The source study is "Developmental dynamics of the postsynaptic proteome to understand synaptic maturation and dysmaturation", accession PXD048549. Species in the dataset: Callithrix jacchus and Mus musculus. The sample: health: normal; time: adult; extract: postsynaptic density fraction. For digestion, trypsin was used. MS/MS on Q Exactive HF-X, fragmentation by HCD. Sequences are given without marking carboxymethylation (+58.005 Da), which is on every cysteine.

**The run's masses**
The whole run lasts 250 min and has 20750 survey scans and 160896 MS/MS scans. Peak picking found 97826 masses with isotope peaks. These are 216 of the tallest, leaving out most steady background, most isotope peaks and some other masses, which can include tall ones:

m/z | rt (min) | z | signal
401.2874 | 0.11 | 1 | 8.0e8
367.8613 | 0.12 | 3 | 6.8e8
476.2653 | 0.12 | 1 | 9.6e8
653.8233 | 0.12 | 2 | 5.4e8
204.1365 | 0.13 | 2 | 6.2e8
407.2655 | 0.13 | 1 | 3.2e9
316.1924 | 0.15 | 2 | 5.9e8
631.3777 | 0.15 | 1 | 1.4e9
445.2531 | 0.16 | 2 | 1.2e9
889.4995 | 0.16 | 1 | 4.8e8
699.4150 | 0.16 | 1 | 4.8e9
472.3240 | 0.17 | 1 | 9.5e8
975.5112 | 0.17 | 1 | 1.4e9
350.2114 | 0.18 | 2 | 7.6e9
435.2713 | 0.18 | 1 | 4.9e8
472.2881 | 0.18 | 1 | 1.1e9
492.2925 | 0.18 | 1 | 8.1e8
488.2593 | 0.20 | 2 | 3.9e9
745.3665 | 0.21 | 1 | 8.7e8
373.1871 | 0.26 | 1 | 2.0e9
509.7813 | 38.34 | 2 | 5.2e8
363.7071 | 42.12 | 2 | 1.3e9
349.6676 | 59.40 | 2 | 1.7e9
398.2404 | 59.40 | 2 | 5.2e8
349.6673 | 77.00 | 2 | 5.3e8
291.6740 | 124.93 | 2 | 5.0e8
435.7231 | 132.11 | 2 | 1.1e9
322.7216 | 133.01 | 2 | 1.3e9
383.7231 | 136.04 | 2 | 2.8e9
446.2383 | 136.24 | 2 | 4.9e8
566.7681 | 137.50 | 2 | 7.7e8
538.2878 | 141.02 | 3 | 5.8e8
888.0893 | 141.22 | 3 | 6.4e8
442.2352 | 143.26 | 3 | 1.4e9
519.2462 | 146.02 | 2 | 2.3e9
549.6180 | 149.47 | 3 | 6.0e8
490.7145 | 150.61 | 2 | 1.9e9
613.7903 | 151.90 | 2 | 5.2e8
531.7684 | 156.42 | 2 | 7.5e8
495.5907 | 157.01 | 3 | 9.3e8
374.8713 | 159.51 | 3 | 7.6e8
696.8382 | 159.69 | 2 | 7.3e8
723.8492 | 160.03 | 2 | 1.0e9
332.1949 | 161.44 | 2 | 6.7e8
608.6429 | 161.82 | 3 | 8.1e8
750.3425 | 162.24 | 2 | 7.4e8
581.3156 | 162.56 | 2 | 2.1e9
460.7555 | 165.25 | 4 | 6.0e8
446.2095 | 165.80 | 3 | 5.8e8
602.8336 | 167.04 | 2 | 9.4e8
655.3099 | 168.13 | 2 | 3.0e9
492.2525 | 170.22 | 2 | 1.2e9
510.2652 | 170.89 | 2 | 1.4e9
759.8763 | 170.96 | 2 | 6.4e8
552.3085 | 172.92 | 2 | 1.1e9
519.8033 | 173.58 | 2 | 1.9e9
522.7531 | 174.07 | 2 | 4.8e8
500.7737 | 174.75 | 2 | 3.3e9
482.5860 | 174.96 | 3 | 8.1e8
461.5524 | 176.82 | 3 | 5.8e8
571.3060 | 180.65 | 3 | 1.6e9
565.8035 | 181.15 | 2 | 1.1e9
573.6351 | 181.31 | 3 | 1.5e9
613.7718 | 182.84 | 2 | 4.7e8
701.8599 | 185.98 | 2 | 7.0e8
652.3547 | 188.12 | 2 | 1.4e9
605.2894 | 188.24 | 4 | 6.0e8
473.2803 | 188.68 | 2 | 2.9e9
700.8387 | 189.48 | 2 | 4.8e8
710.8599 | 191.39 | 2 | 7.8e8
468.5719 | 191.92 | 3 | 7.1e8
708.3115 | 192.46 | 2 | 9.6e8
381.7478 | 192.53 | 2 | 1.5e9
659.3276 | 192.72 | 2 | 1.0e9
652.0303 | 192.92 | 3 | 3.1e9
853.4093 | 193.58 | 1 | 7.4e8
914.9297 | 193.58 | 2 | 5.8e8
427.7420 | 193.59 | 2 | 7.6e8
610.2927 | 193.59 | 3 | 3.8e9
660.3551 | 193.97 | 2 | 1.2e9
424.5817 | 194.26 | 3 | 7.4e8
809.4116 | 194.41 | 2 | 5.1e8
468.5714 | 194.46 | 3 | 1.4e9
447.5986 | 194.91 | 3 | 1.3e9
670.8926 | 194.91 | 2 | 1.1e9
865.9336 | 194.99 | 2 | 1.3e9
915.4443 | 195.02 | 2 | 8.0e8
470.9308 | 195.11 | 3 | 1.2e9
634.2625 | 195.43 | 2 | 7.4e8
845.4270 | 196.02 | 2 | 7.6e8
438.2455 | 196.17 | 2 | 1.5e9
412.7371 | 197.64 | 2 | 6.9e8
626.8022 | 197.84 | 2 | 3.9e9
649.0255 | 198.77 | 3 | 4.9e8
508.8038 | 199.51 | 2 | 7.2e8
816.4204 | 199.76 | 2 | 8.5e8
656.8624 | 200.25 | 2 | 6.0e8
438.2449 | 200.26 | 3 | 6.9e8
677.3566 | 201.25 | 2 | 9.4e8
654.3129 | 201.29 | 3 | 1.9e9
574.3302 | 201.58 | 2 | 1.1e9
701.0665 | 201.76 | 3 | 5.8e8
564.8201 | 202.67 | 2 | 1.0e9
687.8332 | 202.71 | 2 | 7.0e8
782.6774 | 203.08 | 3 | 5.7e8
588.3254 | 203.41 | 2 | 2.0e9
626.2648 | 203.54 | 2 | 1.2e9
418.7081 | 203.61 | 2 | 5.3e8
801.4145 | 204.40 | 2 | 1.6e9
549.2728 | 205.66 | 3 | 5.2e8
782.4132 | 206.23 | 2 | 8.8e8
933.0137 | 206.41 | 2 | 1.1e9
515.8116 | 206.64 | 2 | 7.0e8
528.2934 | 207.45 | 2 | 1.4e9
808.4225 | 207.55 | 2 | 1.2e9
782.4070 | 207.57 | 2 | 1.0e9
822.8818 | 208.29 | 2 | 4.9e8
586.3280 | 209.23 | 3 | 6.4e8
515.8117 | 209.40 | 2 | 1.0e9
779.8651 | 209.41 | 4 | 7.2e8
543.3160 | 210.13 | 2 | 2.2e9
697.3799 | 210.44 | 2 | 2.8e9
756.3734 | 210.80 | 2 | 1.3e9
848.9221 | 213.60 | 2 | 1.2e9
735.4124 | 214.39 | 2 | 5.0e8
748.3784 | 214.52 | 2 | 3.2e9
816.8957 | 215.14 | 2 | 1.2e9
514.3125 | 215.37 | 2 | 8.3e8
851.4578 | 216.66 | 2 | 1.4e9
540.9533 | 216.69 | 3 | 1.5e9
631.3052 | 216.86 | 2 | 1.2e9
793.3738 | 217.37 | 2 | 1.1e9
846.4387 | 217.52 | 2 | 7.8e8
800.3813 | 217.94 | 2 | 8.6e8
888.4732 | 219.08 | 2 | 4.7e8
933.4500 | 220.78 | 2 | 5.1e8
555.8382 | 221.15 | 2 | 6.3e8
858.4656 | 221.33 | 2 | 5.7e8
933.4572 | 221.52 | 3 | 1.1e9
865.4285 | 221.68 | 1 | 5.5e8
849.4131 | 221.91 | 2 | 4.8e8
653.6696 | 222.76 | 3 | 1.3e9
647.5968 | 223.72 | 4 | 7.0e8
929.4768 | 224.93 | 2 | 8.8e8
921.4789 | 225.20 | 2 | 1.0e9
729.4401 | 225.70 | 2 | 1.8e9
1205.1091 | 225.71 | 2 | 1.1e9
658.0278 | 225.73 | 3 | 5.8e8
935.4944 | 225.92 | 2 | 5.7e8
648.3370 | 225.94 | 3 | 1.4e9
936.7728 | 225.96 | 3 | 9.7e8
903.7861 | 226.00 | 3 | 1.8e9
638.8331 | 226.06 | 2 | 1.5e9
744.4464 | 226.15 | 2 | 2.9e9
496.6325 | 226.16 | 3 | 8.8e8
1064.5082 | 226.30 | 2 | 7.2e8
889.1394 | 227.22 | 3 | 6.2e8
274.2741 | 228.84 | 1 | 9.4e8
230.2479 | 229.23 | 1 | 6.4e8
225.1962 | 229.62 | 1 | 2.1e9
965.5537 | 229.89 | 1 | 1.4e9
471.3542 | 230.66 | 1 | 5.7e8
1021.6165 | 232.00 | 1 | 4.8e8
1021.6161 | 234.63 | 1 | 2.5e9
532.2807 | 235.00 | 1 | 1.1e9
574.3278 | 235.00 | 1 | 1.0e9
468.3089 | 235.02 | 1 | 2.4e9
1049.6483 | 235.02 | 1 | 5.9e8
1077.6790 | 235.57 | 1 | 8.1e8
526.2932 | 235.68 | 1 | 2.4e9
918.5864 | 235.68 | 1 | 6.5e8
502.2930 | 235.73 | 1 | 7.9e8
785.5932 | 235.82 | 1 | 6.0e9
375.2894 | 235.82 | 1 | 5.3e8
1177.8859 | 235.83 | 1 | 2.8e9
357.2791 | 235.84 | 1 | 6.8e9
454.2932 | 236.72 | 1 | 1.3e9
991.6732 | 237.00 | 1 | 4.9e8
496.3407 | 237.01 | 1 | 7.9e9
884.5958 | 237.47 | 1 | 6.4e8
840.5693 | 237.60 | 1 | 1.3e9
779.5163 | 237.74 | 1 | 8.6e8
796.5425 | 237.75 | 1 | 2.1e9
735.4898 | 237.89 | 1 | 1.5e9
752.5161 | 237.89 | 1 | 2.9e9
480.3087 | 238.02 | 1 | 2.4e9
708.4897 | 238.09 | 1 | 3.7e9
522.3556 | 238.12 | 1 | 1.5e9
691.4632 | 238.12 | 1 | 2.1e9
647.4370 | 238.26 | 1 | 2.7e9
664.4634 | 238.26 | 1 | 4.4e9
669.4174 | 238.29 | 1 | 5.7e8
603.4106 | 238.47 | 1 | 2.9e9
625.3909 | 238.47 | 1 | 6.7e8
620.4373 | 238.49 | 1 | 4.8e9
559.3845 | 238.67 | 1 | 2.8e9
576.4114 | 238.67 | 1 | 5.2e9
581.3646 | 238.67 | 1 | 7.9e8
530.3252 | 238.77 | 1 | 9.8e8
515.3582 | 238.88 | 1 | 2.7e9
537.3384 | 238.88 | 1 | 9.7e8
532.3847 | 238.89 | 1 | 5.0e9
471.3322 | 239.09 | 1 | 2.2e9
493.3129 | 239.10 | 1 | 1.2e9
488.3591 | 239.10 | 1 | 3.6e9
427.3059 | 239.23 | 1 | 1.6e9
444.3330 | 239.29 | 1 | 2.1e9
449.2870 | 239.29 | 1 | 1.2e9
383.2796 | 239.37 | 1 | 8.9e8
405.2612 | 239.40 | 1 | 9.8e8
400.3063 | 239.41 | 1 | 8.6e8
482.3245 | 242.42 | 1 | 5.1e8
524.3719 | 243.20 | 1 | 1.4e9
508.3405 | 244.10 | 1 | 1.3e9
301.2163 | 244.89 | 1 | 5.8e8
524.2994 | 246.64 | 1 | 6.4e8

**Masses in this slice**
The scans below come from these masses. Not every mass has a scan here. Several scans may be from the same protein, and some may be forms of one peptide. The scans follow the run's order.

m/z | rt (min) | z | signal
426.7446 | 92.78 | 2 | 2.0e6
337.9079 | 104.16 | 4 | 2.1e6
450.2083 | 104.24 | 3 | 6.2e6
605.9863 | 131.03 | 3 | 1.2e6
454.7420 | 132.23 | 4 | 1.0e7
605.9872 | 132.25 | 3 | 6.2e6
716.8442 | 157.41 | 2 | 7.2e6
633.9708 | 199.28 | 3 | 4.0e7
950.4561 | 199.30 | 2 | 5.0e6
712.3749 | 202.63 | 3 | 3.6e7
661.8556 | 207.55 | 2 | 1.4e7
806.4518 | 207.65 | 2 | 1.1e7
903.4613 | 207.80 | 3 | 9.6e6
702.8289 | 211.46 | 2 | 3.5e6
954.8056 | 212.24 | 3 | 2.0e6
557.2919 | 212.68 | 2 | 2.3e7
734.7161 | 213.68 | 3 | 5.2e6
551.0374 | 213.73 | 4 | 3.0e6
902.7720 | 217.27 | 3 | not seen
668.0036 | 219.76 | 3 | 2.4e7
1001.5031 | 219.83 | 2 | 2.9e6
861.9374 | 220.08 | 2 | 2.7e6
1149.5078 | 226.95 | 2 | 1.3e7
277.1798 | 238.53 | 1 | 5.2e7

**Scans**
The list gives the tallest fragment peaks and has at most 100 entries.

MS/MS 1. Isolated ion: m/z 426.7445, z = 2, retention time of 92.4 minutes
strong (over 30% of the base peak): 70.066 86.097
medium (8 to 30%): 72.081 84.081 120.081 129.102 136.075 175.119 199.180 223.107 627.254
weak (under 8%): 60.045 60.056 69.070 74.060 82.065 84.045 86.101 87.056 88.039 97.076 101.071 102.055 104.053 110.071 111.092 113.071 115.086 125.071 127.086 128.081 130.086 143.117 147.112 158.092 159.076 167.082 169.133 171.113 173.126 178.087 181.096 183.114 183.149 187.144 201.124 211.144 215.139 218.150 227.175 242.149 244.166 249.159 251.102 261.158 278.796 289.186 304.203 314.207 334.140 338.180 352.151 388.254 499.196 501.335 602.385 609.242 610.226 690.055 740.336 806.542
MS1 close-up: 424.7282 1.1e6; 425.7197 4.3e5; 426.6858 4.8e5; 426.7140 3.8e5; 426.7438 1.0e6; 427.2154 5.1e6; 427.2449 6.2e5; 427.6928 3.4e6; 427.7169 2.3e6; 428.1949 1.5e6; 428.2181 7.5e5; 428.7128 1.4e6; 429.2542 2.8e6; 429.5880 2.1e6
Assignment: SYTLVAAK (almost certain)
From: Erythrocyte membrane protein band 4.1 like 2 (EPB41L2, A0A2R8MX26)
Peak assignments: 60.05 [a1], 72.08 [imm(V)], 74.06 [imm(T)], 84.08 [imm(K-NH3)], 86.10 [imm(L/I)], 129.10 [y1-H2O], 130.09 [y1-NH3], 136.08 [imm(Y)], 143.12 [int VA-CO], 147.11 [y1], 171.11 [int VA], 187.14 [int TL-CO], 201.12 [y2-NH3], 215.14 [int TL], 218.15 [y2], 223.11 [a2], 242.15 [int VAA], 251.10 [b2], 289.19 [y3], 314.21 [int TLV], 334.14 [b3-H2O], 352.15 [b3], 388.25 [y4], 501.34 [y5], 602.39 [y6]

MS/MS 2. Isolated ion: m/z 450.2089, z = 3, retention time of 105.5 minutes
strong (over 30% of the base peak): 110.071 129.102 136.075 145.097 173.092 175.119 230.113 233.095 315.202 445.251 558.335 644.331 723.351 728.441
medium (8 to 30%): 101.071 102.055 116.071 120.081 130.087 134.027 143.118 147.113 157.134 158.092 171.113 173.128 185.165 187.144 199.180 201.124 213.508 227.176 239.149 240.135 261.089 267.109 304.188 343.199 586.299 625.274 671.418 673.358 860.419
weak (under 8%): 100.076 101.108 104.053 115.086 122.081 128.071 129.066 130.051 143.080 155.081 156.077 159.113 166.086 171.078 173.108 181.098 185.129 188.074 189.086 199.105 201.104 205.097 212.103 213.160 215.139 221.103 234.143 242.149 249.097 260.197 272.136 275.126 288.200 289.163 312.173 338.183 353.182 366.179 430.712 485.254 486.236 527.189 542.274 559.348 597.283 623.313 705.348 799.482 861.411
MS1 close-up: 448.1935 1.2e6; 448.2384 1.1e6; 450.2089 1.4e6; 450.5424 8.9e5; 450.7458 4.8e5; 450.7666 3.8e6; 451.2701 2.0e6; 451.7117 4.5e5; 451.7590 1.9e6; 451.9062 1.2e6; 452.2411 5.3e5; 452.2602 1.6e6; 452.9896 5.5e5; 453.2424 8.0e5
Assignment: VCVEHHTFYR (almost certain)
From: Erythrocyte membrane protein band 4.1 like 2 (EPB41L2, A0A2R8MX26)
Peak assignments: 102.06 [imm(E)], 110.07 [imm(H)], 120.08 [imm(F)], 136.08 [imm(Y)], 158.09 [y1-NH3], 175.12 [y1], 233.10 [a2], 261.09 [b2], 338.18 [y2], 353.18 [y5-H2O²⁺], 366.18 [int VEH], 430.71 [y6²⁺], 485.25 [y3], 527.19 [int CVEH], 586.30 [y4], 625.27 [y9²⁺], 705.35 [y5-H2O], 723.35 [y5], 860.42 [y6]

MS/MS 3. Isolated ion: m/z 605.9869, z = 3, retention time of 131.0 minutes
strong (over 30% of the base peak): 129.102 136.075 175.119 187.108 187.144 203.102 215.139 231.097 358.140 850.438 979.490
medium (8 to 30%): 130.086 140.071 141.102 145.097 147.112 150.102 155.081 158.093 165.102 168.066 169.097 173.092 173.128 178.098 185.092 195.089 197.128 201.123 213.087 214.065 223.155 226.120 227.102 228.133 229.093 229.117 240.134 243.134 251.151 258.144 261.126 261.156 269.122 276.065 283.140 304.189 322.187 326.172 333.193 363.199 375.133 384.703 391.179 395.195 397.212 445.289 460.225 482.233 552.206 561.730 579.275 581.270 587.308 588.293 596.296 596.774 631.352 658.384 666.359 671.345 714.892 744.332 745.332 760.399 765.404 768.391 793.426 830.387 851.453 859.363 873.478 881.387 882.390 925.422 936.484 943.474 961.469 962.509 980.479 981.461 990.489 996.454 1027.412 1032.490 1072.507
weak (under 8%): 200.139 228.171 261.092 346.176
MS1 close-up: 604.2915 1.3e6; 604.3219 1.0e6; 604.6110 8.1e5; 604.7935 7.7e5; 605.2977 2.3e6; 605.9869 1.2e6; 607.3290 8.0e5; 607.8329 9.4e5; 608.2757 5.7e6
Assignment: VKETQEDILEGEAAKR (highly likely)
From: Erythrocyte membrane protein band 4.1 like 2 (EPB41L2, A0A2R8MX26)
Peak assignments: 158.09 [y1-NH3], 175.12 [y1], 228.17 [b2], 445.29 [y4], 631.35 [y6], 760.40 [y7], 830.39 [b7], 873.48 [y8], 943.47 [b8]

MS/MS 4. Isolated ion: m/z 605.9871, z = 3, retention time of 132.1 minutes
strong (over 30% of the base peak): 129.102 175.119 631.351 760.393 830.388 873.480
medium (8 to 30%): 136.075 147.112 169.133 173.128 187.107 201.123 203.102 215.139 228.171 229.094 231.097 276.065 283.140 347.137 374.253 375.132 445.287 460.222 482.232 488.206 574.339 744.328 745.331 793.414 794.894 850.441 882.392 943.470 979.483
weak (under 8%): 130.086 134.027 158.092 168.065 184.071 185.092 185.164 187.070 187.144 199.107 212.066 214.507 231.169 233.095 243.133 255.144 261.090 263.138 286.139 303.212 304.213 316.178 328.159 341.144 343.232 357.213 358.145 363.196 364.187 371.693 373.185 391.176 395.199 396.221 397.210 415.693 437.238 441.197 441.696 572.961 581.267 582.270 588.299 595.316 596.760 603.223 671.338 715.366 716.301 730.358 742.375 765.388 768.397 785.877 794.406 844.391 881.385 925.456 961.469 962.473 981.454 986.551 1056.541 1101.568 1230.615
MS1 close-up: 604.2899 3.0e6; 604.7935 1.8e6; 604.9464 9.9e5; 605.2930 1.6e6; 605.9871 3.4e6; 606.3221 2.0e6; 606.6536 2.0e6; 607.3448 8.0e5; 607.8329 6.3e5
Same precursor as scan 3. Recurring here: that scan's b2, b7, b8, y1, y4, y6, y7 and y8.
Assignment: VKETQEDILEGEAAKR (almost certain)
From: Erythrocyte membrane protein band 4.1 like 2 (EPB41L2, A0A2R8MX26)
Peak assignments: 158.09 [y1-NH3], 175.12 [y1], 228.17 [b2], 303.21 [y2], 316.18 [y6²⁺], 357.21 [b3], 371.69 [y7-H2O²⁺], 374.25 [y3], 415.69 [b7²⁺], 437.24 [y8²⁺], 445.29 [y4], 572.96 [y15³⁺], 574.34 [y5], 631.35 [y6], 671.34 [y12-NH3²⁺], 715.37 [b6], 742.38 [y7-H2O], 760.39 [y7], 785.88 [y14-H2O²⁺], 794.89 [y14²⁺], 830.39 [b7], 850.44 [y15-NH3²⁺], 873.48 [y8], 925.46 [b8-H2O], 943.47 [b8], 986.55 [y9], 1056.54 [b9], 1101.57 [y10], 1230.62 [y11]

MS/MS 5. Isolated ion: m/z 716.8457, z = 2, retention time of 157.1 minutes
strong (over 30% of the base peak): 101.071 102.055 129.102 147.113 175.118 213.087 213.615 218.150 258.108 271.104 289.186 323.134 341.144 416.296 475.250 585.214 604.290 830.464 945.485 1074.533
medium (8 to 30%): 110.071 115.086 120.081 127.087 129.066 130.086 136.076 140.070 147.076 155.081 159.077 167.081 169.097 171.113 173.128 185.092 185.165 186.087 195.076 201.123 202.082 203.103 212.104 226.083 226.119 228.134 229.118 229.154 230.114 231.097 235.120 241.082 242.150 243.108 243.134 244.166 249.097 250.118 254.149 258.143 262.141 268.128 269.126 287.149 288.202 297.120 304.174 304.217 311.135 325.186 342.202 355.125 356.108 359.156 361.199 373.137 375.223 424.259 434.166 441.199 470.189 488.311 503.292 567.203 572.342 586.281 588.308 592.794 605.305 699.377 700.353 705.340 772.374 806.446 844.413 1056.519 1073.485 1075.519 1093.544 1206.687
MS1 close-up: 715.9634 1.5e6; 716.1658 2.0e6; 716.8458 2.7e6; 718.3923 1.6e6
Assignment: ETQEDILEGEAAK (almost certain)
From: Erythrocyte membrane protein band 4.1 like 2 (EPB41L2, A0A2R8MX26)
Peak assignments: 101.07 [imm(Q)], 102.06 [a1], 129.10 [y1-H2O], 130.09 [y1-NH3], 147.11 [y1], 201.12 [y2-NH3], 203.10 [a2], 213.09 [b2-H2O], 218.15 [y2], 231.10 [b2], 258.11 [int GEA], 289.19 [y3], 341.14 [b3-H2O], 342.20 [int DIL], 355.13 [int QED-H2O], 359.16 [b3], 373.14 [int QED], 470.19 [b4-H2O], 475.25 [y5], 585.21 [b5-H2O], 586.28 [y6-H2O], 592.79 [y11-H2O²⁺], 604.29 [y6], 699.38 [y7-H2O], 700.35 [y7-NH3], 830.46 [y8], 945.49 [y9], 1056.52 [y10-H2O], 1074.53 [y10]

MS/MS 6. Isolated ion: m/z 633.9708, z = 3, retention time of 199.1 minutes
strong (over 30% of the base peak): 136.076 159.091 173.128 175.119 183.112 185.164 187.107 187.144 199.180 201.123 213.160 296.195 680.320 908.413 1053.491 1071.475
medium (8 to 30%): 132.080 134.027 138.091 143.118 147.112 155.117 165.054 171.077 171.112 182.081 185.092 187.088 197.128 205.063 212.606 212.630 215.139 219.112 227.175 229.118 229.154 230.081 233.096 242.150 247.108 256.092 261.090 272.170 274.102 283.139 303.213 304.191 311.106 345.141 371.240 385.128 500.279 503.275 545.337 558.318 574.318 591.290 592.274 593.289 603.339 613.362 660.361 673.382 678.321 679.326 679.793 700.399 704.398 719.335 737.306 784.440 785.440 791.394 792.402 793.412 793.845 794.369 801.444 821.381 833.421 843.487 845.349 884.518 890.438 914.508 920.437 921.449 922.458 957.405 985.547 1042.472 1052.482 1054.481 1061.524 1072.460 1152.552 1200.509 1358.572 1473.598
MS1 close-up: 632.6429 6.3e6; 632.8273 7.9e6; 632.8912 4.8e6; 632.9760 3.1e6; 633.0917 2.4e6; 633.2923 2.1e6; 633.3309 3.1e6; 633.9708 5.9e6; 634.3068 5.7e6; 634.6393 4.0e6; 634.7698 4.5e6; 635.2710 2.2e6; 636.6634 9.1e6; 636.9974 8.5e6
Assignment: VTLLDGTEYSCDLEKR (almost certain)
From: Erythrocyte membrane protein band 4.1 like 2 (EPB41L2, A0A2R8MX26)
Peak assignments: 136.08 [imm(Y)], 173.13 [a2], 175.12 [y1], 183.11 [b2-H2O], 201.12 [b2], 256.09 [int DGT-H2O], 274.10 [int DGT], 296.20 [b3-H2O], 303.21 [y2], 545.34 [y4], 660.36 [y5], 679.79 [y11²⁺], 700.40 [b7], 737.31 [y12²⁺], 793.85 [y13²⁺], 821.38 [y6], 908.41 [y7], 1061.52 [b10-H2O], 1071.48 [y8], 1200.51 [y9], 1358.57 [y11], 1473.60 [y12]

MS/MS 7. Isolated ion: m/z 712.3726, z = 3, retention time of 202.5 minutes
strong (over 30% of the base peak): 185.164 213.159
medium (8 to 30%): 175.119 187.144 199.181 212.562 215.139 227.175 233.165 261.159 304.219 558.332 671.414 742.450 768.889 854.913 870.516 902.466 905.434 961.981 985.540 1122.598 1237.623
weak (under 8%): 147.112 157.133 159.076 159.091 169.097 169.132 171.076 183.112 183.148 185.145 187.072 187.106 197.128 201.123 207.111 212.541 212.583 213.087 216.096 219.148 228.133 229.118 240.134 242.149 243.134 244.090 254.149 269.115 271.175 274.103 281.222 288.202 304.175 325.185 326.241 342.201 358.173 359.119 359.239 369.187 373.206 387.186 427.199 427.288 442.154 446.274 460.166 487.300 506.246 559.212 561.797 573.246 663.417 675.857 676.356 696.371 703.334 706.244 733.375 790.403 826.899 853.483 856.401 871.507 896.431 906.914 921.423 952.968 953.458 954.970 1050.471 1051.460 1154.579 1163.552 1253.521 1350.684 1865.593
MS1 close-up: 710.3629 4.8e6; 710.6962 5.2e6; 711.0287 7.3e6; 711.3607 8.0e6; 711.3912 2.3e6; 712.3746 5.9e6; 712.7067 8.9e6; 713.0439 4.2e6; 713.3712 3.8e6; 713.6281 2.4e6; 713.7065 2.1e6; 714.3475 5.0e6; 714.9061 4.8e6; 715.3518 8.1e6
Assignment: IVITGDADIDHDQALAQAIR (almost certain)
From: Erythrocyte membrane protein band 4.1 like 2 (EPB41L2, A0A2R8MX26)
Peak assignments: 159.08 [int TG], 175.12 [y1], 185.16 [a2], 187.07 [int DA], 187.14 [int IT-CO], 197.13 [int IT-H2O], 201.12 [int DI-CO], 213.16 [b2], 215.14 [int IT], 216.10 [int DQ-CO], 229.12 [int DI], 244.09 [int DQ], 271.18 [y2-NH3], 274.10 [int TGD], 288.20 [y2], 326.24 [b3], 359.12 [int GDAD], 359.24 [y3], 387.19 [int ITGD], 427.29 [b4], 487.30 [y4], 558.33 [y5], 561.80 [y10²⁺], 671.41 [y6], 675.86 [y12²⁺], 676.36 [y12²⁺ 13C], 733.38 [y13²⁺], 742.45 [y7], 768.89 [y14²⁺], 853.48 [y8-NH3], 854.91 [y16²⁺], 870.52 [y8], 896.43 [y17-H2O²⁺], 905.43 [y17²⁺], 952.97 [y18-H2O²⁺], 953.46 [y18-NH3²⁺], 961.98 [y18²⁺], 985.54 [y9], 1122.60 [y10], 1237.62 [y11]

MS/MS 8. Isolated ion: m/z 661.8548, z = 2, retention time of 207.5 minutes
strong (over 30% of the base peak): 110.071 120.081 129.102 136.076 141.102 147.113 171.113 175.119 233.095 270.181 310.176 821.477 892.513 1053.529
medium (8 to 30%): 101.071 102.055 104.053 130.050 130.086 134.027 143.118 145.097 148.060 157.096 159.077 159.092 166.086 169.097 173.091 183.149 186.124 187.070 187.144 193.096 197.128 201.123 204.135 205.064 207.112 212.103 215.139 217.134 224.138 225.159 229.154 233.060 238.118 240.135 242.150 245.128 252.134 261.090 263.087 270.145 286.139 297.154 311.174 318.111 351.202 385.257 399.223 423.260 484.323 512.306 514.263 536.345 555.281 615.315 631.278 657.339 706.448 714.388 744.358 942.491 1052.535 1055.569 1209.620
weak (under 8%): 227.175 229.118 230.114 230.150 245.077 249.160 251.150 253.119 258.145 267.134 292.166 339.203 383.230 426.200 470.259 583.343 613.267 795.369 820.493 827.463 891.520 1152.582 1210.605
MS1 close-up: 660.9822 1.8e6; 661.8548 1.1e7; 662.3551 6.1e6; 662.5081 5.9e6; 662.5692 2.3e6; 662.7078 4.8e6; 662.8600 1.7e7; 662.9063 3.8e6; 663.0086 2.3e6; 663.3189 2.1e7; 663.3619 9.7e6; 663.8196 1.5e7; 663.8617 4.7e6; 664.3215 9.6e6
Assignment: LGVCAN[Deamidated]GLLIYK (almost certain)
From: Erythrocyte membrane protein band 4.1 like 2 (EPB41L2, A0A2R8MX26)
Peak assignments: 129.10 [y1-H2O], 130.09 [y1-NH3], 136.08 [imm(Y)], 143.12 [a2], 147.11 [y1], 171.11 [b2], 270.18 [b3], 286.14 [int N[Deamidated]GL], 292.17 [y2-H2O], 310.18 [y2], 318.11 [int GVC], 399.22 [int N[Deamidated]GLL], 423.26 [y3], 536.35 [y4], 706.45 [y6], 821.48 [y7], 892.51 [y8], 1053.53 [y9], 1209.62 [y11]

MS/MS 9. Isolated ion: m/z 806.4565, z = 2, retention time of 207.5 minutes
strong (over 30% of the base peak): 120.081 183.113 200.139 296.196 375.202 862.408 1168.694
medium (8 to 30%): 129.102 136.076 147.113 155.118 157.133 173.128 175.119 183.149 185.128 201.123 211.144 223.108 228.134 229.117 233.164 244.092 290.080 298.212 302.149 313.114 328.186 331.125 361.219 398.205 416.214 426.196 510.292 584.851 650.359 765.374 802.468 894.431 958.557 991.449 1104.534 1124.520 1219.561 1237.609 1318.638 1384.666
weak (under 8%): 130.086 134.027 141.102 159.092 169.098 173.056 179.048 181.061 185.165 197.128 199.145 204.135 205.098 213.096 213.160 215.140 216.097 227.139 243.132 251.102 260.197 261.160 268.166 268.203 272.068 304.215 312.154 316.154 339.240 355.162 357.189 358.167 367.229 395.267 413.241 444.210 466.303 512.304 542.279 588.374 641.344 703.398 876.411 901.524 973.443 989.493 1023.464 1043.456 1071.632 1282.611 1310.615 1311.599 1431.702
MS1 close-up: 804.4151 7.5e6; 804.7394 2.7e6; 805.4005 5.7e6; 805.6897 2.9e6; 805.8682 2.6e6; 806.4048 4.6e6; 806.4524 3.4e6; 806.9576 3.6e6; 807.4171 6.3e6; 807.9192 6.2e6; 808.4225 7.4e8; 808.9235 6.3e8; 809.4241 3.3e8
Assignment: SLDGAPIGVVDQSLIK (highly likely)
From: Erythrocyte membrane protein band 4.1 like 2 (EPB41L2, A0A2R8MX26)
Peak assignments: 129.10 [y1-H2O], 130.09 [y1-NH3], 147.11 [y1], 173.13 [a2], 183.11 [b2-H2O], 201.12 [b2], 260.20 [y2], 316.15 [b3], 355.16 [b4-H2O], 416.21 [a5], 426.20 [b5-H2O], 444.21 [b5], 584.85 [y11²⁺], 588.37 [y5], 703.40 [y6], 802.47 [y7], 958.56 [y9], 1071.63 [y10], 1168.69 [y11]

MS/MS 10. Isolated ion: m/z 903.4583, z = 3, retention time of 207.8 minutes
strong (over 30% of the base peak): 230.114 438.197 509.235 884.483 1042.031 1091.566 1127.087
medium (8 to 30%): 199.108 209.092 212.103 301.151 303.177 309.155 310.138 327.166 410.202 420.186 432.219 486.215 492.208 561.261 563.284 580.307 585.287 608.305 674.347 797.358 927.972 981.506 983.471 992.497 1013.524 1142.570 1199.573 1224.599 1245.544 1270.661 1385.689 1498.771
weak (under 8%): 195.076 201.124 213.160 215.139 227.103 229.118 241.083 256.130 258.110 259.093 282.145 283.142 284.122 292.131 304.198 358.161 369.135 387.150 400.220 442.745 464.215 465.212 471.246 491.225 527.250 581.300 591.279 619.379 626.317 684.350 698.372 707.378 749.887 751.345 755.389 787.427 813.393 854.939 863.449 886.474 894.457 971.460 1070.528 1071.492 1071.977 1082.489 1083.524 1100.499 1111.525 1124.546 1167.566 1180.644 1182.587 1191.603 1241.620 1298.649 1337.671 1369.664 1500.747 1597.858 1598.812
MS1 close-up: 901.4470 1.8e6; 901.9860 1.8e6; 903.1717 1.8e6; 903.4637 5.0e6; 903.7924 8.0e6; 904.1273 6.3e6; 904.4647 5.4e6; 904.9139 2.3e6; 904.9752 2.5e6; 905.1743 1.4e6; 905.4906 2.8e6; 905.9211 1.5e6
Assignment: EPTQAVVEEQVLDKEEPLLEEQR (almost certain)
From: Erythrocyte membrane protein band 4.1 like 2 (EPB41L2, A0A2R8MX26)
Peak assignments: 199.11 [a2], 201.12 [int VE-CO], 209.09 [b2-H2O], 212.10 [int TQ-H2O], 213.16 [int VL], 227.10 [b2], 229.12 [int VE], 230.11 [int TQ], 241.08 [int EE-H2O], 258.11 [int EQ], 259.09 [int EE], 283.14 [int TQA-H2O], 301.15 [int TQA], 303.18 [y2], 309.16 [int PTQ-H2O], 310.14 [b3-H2O], 327.17 [int PTQ], 358.16 [int VEE], 387.15 [int EEQ], 400.22 [int TQAV], 432.22 [y3], 438.20 [b4-H2O], 442.75 [y7²⁺], 509.24 [b5-H2O], 527.25 [b5], 561.26 [y4], 608.31 [b6-H2O], 626.32 [b6], 674.35 [y5], 684.35 [y11-H2O²⁺], 707.38 [b7-H2O], 749.89 [y12²⁺], 787.43 [y6], 854.94 [y14-NH3²⁺], 863.45 [y14²⁺], 884.48 [y7], 927.97 [y15²⁺], 983.47 [b9], 992.50 [y16²⁺], 1013.52 [y8], 1042.03 [y17²⁺], 1083.52 [a10], 1091.57 [y18²⁺], 1111.53 [b10], 1124.55 [y9-H2O], 1127.09 [y19²⁺], 1142.57 [y9], 1182.59 [y20-NH3²⁺], 1241.62 [y21²⁺], 1270.66 [y10], 1385.69 [y11], 1498.77 [y12], 1597.86 [y13]

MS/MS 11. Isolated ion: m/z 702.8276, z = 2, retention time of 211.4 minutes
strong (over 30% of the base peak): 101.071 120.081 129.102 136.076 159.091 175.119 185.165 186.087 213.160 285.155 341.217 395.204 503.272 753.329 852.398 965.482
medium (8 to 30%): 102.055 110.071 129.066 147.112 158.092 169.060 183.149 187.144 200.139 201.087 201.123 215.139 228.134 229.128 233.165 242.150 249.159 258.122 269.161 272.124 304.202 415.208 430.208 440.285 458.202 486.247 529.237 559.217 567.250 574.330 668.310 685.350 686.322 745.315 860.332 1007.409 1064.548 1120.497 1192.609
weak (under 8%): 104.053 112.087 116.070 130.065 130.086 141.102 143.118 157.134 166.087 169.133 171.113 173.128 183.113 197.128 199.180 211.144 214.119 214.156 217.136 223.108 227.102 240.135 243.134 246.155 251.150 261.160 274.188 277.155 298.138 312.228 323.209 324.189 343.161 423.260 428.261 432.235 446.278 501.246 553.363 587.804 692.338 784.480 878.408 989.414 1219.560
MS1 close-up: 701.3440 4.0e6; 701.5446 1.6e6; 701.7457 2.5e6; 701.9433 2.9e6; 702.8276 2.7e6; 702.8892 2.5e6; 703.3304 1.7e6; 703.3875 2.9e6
Assignment: GQVLFDSVCEHL (almost certain)
From: Erythrocyte membrane protein band 4.1 like 2 (EPB41L2, A0A2R8MX26)
Peak assignments: 101.07 [imm(Q)], 102.06 [imm(E)], 110.07 [imm(H)], 120.08 [imm(F)], 158.09 [a2], 169.06 [b2-NH3], 186.09 [b2], 251.15 [y2-H2O], 269.16 [y2], 285.16 [b3], 559.22 [y4], 745.32 [y6], 860.33 [y7], 1007.41 [y8], 1120.50 [y9], 1219.56 [y10]

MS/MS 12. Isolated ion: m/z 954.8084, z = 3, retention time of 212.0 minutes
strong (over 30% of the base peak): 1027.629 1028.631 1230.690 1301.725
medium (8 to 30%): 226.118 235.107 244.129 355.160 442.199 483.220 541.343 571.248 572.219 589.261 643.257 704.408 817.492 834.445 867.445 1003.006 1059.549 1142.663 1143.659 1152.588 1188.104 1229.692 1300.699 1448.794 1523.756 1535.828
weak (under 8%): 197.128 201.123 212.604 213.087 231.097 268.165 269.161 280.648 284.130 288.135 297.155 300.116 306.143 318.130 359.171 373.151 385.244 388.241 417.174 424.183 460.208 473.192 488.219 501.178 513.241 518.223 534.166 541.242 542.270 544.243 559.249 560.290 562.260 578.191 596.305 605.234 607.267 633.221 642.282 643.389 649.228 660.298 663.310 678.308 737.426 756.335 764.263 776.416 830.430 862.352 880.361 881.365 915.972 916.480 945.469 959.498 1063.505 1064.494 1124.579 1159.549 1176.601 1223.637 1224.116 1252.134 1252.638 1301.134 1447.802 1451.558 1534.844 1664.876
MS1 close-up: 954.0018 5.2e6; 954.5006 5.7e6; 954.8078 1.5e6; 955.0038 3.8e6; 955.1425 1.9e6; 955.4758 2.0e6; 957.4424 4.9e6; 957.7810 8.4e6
Assignment: DFPGAAGEISSYGPGVVSVAVVQDGDGRR (highly likely)
From: Erythrocyte membrane protein band 4.1 like 2 (EPB41L2, A0A2R8MX26)
Peak assignments: 235.11 [a2], 280.65 [y5²⁺], 388.24 [y3], 417.17 [b4], 488.22 [b5], 541.24 [b6-H2O], 542.27 [y5-H2O], 559.25 [b6], 560.29 [y5], 834.45 [y17²⁺], 867.45 [y27³⁺], 915.97 [y18²⁺], 916.48 [y18²⁺ 13C], 959.50 [y19²⁺], 1003.01 [y20²⁺], 1059.55 [y21²⁺], 1152.59 [y23²⁺], 1188.10 [y24²⁺], 1223.64 [y25²⁺], 1252.13 [y26²⁺], 1252.64 [y26²⁺ 13C]

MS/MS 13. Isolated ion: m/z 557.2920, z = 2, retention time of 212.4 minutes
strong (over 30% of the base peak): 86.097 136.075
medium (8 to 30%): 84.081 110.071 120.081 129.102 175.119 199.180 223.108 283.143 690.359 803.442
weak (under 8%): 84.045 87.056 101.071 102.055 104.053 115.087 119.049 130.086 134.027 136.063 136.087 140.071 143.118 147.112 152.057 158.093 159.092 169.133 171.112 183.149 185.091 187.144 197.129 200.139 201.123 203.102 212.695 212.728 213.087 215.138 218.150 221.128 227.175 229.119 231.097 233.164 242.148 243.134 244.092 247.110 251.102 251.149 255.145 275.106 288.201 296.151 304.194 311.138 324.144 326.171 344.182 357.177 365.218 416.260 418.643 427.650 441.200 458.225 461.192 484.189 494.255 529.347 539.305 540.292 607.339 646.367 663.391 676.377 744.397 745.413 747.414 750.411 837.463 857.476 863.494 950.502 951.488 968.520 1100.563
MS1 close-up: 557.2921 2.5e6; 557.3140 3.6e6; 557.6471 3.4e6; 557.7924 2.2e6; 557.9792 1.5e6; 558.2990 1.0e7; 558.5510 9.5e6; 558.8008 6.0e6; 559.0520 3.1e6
Assignment: YFLCLQLR (almost certain)
From: Erythrocyte membrane protein band 4.1 like 2 (EPB41L2, A0A2R8MX26)
Peak assignments: 84.05 [imm(Q-NH3)], 86.10 [imm(L/I)], 101.07 [imm(Q)], 120.08 [imm(F)], 136.08 [imm(Y)], 158.09 [y1-NH3], 175.12 [y1], 242.15 [int LQ], 247.11 [int LC-CO], 275.11 [int LC], 283.14 [a2], 288.20 [y2], 311.14 [b2], 416.26 [y3], 529.35 [y4], 690.36 [y5], 803.44 [y6], 950.50 [y7]
Further peaks fit a co-eluting peptide: LLETIDQLHLEFAK/3 at m/z 557.31, with 147.11 [y1], 218.15 [y2], 227.18 [b2], 365.22 [y3], 607.34 [y5], 744.40 [y6], 1100.56 [y9]

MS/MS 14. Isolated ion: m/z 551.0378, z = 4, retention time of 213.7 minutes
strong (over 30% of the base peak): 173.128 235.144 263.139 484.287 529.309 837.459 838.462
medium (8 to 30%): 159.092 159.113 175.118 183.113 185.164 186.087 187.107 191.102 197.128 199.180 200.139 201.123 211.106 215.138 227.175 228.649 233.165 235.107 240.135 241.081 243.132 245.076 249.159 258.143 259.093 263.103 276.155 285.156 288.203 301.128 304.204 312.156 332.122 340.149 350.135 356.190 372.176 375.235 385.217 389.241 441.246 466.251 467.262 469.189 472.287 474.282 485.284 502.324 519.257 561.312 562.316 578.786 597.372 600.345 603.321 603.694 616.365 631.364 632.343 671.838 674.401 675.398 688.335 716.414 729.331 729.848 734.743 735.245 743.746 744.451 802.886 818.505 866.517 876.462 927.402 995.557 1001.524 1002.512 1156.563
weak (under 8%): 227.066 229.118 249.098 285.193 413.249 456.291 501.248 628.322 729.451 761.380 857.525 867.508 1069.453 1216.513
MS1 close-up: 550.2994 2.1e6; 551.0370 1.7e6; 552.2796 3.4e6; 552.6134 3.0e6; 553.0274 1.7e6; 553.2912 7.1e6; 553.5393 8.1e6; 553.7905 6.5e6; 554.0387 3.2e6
Assignment: AKGQVLFDSVCEHLNLLEK (almost certain)
From: Erythrocyte membrane protein band 4.1 like 2 (EPB41L2, A0A2R8MX26)
Peak assignments: 183.11 [b2-NH3], 200.14 [b2], 240.14 [b3-NH3], 258.14 [y2-H2O], 276.16 [y2], 285.16 [int GQV], 332.12 [int FDS-H2O], 350.14 [int FDS], 385.22 [b4], 389.24 [y3], 413.25 [int KGQV], 456.29 [a5], 467.26 [b5-NH3], 484.29 [b5], 502.32 [y4], 578.79 [y9²⁺], 597.37 [b6], 616.37 [y5], 628.32 [y10²⁺], 671.84 [y11²⁺], 729.45 [y6], 744.45 [b7], 802.89 [y13²⁺], 866.52 [y7], 995.56 [y8], 1156.56 [y9]
Further peaks fit a co-eluting peptide: VYYLSWLR/2 at m/z 550.30, with 175.12 [y1], 263.14 [b2], 288.20 [y2], 474.28 [y3], 561.31 [y4], 674.40 [y5], 837.46 [y6]

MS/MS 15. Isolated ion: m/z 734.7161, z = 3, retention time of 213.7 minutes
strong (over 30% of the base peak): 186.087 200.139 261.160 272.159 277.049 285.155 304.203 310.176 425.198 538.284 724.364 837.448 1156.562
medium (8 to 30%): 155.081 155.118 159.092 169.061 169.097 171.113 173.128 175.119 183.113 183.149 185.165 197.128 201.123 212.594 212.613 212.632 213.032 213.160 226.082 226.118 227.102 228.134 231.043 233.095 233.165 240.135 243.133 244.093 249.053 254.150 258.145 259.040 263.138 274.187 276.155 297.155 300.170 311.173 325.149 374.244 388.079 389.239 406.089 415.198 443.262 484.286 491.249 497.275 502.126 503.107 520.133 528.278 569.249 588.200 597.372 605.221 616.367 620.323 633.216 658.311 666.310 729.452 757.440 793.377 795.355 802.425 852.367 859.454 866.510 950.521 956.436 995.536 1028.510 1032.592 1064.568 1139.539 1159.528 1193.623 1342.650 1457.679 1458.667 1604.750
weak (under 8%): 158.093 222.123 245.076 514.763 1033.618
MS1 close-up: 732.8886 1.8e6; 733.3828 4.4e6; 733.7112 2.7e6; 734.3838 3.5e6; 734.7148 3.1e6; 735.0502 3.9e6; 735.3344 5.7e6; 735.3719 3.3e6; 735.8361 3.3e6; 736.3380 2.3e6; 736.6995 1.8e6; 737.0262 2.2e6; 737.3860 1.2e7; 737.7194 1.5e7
Assignment: AKGQVLFDSVCEHLNLLEK as its M+1 isotope (almost certain)
From: Erythrocyte membrane protein band 4.1 like 2 (EPB41L2, A0A2R8MX26)
Peak assignments: 183.11 [b2-NH3], 200.14 [b2], 240.14 [b3-NH3], 258.15 [y2-H2O], 276.16 [y2], 300.17 [y5-NH3²⁺], 389.24 [y3], 484.29 [b5], 597.37 [b6], 616.37 [y5], 729.45 [y6], 793.38 [b14²⁺], 859.45 [b8], 866.51 [y7], 995.54 [y8], 1139.54 [y9-NH3], 1156.56 [y9], 1342.65 [y11], 1457.68 [y12], 1604.75 [y13]

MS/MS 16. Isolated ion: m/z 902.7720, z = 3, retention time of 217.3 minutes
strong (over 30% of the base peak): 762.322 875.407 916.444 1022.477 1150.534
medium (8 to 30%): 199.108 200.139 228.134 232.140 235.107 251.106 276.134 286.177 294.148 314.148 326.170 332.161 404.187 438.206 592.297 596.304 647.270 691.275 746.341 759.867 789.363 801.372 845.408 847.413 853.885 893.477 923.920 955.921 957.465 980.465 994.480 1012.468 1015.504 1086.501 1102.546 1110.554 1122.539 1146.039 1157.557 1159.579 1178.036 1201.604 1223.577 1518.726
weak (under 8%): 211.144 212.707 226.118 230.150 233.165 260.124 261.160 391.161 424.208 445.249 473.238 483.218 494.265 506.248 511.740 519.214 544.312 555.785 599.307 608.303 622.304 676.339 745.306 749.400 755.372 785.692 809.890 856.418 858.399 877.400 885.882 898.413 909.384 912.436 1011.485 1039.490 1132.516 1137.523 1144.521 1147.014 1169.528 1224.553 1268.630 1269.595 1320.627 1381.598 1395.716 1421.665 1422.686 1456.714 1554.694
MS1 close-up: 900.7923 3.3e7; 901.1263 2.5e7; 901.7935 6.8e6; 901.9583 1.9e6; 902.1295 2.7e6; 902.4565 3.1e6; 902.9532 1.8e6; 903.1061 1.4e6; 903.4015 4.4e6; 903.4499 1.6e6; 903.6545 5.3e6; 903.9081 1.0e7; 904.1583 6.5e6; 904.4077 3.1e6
Assignment: DFPGAAGEISSYGPGVVSVAVVQDGDGR (highly likely)
From: Erythrocyte membrane protein band 4.1 like 2 (EPB41L2, A0A2R8MX26)
Peak assignments: 226.12 [int PGA], 232.14 [y2], 235.11 [a2], 251.11 [y5-H2O²⁺], 286.18 [int VVS], 332.16 [a3], 404.19 [y4], 483.22 [int PGAAGE], 519.21 [y5], 592.30 [y12-H2O²⁺], 647.27 [y6], 745.31 [b8], 746.34 [y7], 845.41 [y8], 858.40 [b9], 916.44 [y9], 1015.50 [y10], 1102.55 [y11], 1201.60 [y12]

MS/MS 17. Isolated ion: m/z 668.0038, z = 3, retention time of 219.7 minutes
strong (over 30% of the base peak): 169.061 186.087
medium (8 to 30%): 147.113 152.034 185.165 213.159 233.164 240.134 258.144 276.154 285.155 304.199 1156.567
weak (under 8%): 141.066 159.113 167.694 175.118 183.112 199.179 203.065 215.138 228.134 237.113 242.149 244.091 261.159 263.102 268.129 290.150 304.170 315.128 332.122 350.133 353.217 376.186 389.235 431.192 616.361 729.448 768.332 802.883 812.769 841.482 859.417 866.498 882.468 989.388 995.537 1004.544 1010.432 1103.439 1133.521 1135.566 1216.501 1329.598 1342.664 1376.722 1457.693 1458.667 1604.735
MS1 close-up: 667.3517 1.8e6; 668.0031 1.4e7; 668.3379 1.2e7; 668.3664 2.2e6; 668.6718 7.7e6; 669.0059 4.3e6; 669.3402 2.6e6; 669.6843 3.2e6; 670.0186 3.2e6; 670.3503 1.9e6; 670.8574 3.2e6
Against scan 14, this peptide measures about 199.13 Da lighter. The peaks in common include that scan's y2, y3, y5, y6, y7, y8, y9 and y13²⁺. Moved by the same mass: that scan's b4 to 186.09 (b2 here), b5 to 285.16 (b3 here).
Assignment: GQVLFDSVCEHLNLLEK (almost certain)
From: Erythrocyte membrane protein band 4.1 like 2 (EPB41L2, A0A2R8MX26)
Peak assignments: 147.11 [y1], 169.06 [b2-NH3], 185.17 [int VL-CO], 186.09 [b2], 203.07 [int DS], 213.16 [int VL], 228.13 [int QV], 233.16 [int LF-CO], 258.14 [y2-H2O], 261.16 [int LF], 263.10 [int FD], 268.13 [b3-NH3], 276.15 [y2], 285.16 [b3], 332.12 [int FDS-H2O], 350.13 [int FDS], 376.19 [int LFD], 389.24 [y3], 616.36 [y5], 729.45 [y6], 802.88 [y13²⁺], 859.42 [y14²⁺], 866.50 [y7], 995.54 [y8], 1156.57 [y9], 1342.66 [y11], 1457.69 [y12], 1604.74 [y13]

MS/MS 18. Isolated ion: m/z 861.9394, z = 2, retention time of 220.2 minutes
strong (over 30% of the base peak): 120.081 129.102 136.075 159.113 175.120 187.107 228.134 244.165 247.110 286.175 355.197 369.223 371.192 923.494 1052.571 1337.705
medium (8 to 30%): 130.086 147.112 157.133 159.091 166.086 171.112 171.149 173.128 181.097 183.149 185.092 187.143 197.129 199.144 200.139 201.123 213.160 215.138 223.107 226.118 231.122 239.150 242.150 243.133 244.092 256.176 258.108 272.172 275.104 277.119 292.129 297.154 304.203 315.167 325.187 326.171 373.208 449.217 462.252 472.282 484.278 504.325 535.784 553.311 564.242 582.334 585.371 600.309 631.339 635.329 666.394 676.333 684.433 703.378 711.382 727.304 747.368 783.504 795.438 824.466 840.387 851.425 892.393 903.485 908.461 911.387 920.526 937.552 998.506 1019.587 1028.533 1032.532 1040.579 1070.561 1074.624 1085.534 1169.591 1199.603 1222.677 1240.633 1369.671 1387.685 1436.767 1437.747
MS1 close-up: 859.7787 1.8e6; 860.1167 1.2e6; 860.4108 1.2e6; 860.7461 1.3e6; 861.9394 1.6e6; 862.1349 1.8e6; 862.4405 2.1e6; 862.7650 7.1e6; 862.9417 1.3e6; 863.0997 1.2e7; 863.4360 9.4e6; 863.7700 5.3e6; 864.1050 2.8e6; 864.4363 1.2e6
Assignment: VRPAELEQFESTIGF (almost certain)
From: Erythrocyte membrane protein band 4.1 like 2 (EPB41L2, A0A2R8MX26)
Peak assignments: 120.08 [imm(F)], 166.09 [y1], 223.11 [y2], 239.15 [b2-NH3], 256.18 [b2], 462.25 [b8²⁺], 535.78 [b9²⁺], 553.31 [b5], 600.31 [b10²⁺], 666.39 [b6], 795.44 [b7], 923.49 [b8], 1070.56 [b9], 1199.60 [b10], 1369.67 [b12-H2O], 1387.69 [b12]

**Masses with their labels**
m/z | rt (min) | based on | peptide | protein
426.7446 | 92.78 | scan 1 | SYTLVAAK | EPB41L2
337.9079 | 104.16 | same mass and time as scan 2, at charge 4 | VCVEHHTFYR | EPB41L2
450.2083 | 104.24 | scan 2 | VCVEHHTFYR | EPB41L2
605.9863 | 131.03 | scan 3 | VKETQEDILEGEAAKR | EPB41L2
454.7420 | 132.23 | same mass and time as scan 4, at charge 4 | VKETQEDILEGEAAKR | EPB41L2
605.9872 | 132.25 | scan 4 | VKETQEDILEGEAAKR | EPB41L2
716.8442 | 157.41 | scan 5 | ETQEDILEGEAAK | EPB41L2
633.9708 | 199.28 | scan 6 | VTLLDGTEYSCDLEKR | EPB41L2
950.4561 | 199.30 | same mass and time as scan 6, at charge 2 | VTLLDGTEYSCDLEKR | EPB41L2
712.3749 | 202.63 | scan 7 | IVITGDADIDHDQALAQAIR | EPB41L2
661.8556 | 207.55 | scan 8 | LGVCAN[Deamidated]GLLIYK | EPB41L2
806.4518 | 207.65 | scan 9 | SLDGAPIGVVDQSLIK | EPB41L2
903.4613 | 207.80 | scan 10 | EPTQAVVEEQVLDKEEPLLEEQR | EPB41L2
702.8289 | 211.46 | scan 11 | GQVLFDSVCEHL | EPB41L2
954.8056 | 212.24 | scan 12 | DFPGAAGEISSYGPGVVSVAVVQDGDGRR | EPB41L2
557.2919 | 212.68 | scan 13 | YFLCLQLR | EPB41L2
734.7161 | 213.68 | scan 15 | AKGQVLFDSVCEHLNLLEK as its M+1 isotope | EPB41L2
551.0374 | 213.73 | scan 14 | AKGQVLFDSVCEHLNLLEK | EPB41L2
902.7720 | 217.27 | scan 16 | DFPGAAGEISSYGPGVVSVAVVQDGDGR | EPB41L2
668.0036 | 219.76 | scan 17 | GQVLFDSVCEHLNLLEK | EPB41L2
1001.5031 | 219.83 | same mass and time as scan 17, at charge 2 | GQVLFDSVCEHLNLLEK | EPB41L2
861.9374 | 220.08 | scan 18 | VRPAELEQFESTIGF | EPB41L2
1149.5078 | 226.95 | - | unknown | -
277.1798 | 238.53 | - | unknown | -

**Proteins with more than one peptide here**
- Scans 1, 2, 3, 4, 5, 6, 7, 8, 9, 10, 11, 12, 13, 14, 15, 16, 17 and 18: 16 peptides of Erythrocyte membrane protein band 4.1 like 2 (EPB41L2, A0A2R8MX26). These scans cover residues 87-94, 101-123, 170-185, 215-249, 304-311, 414-425, 452-466, 480-489, 543-587 and 1058-1077 of its 1105 residues.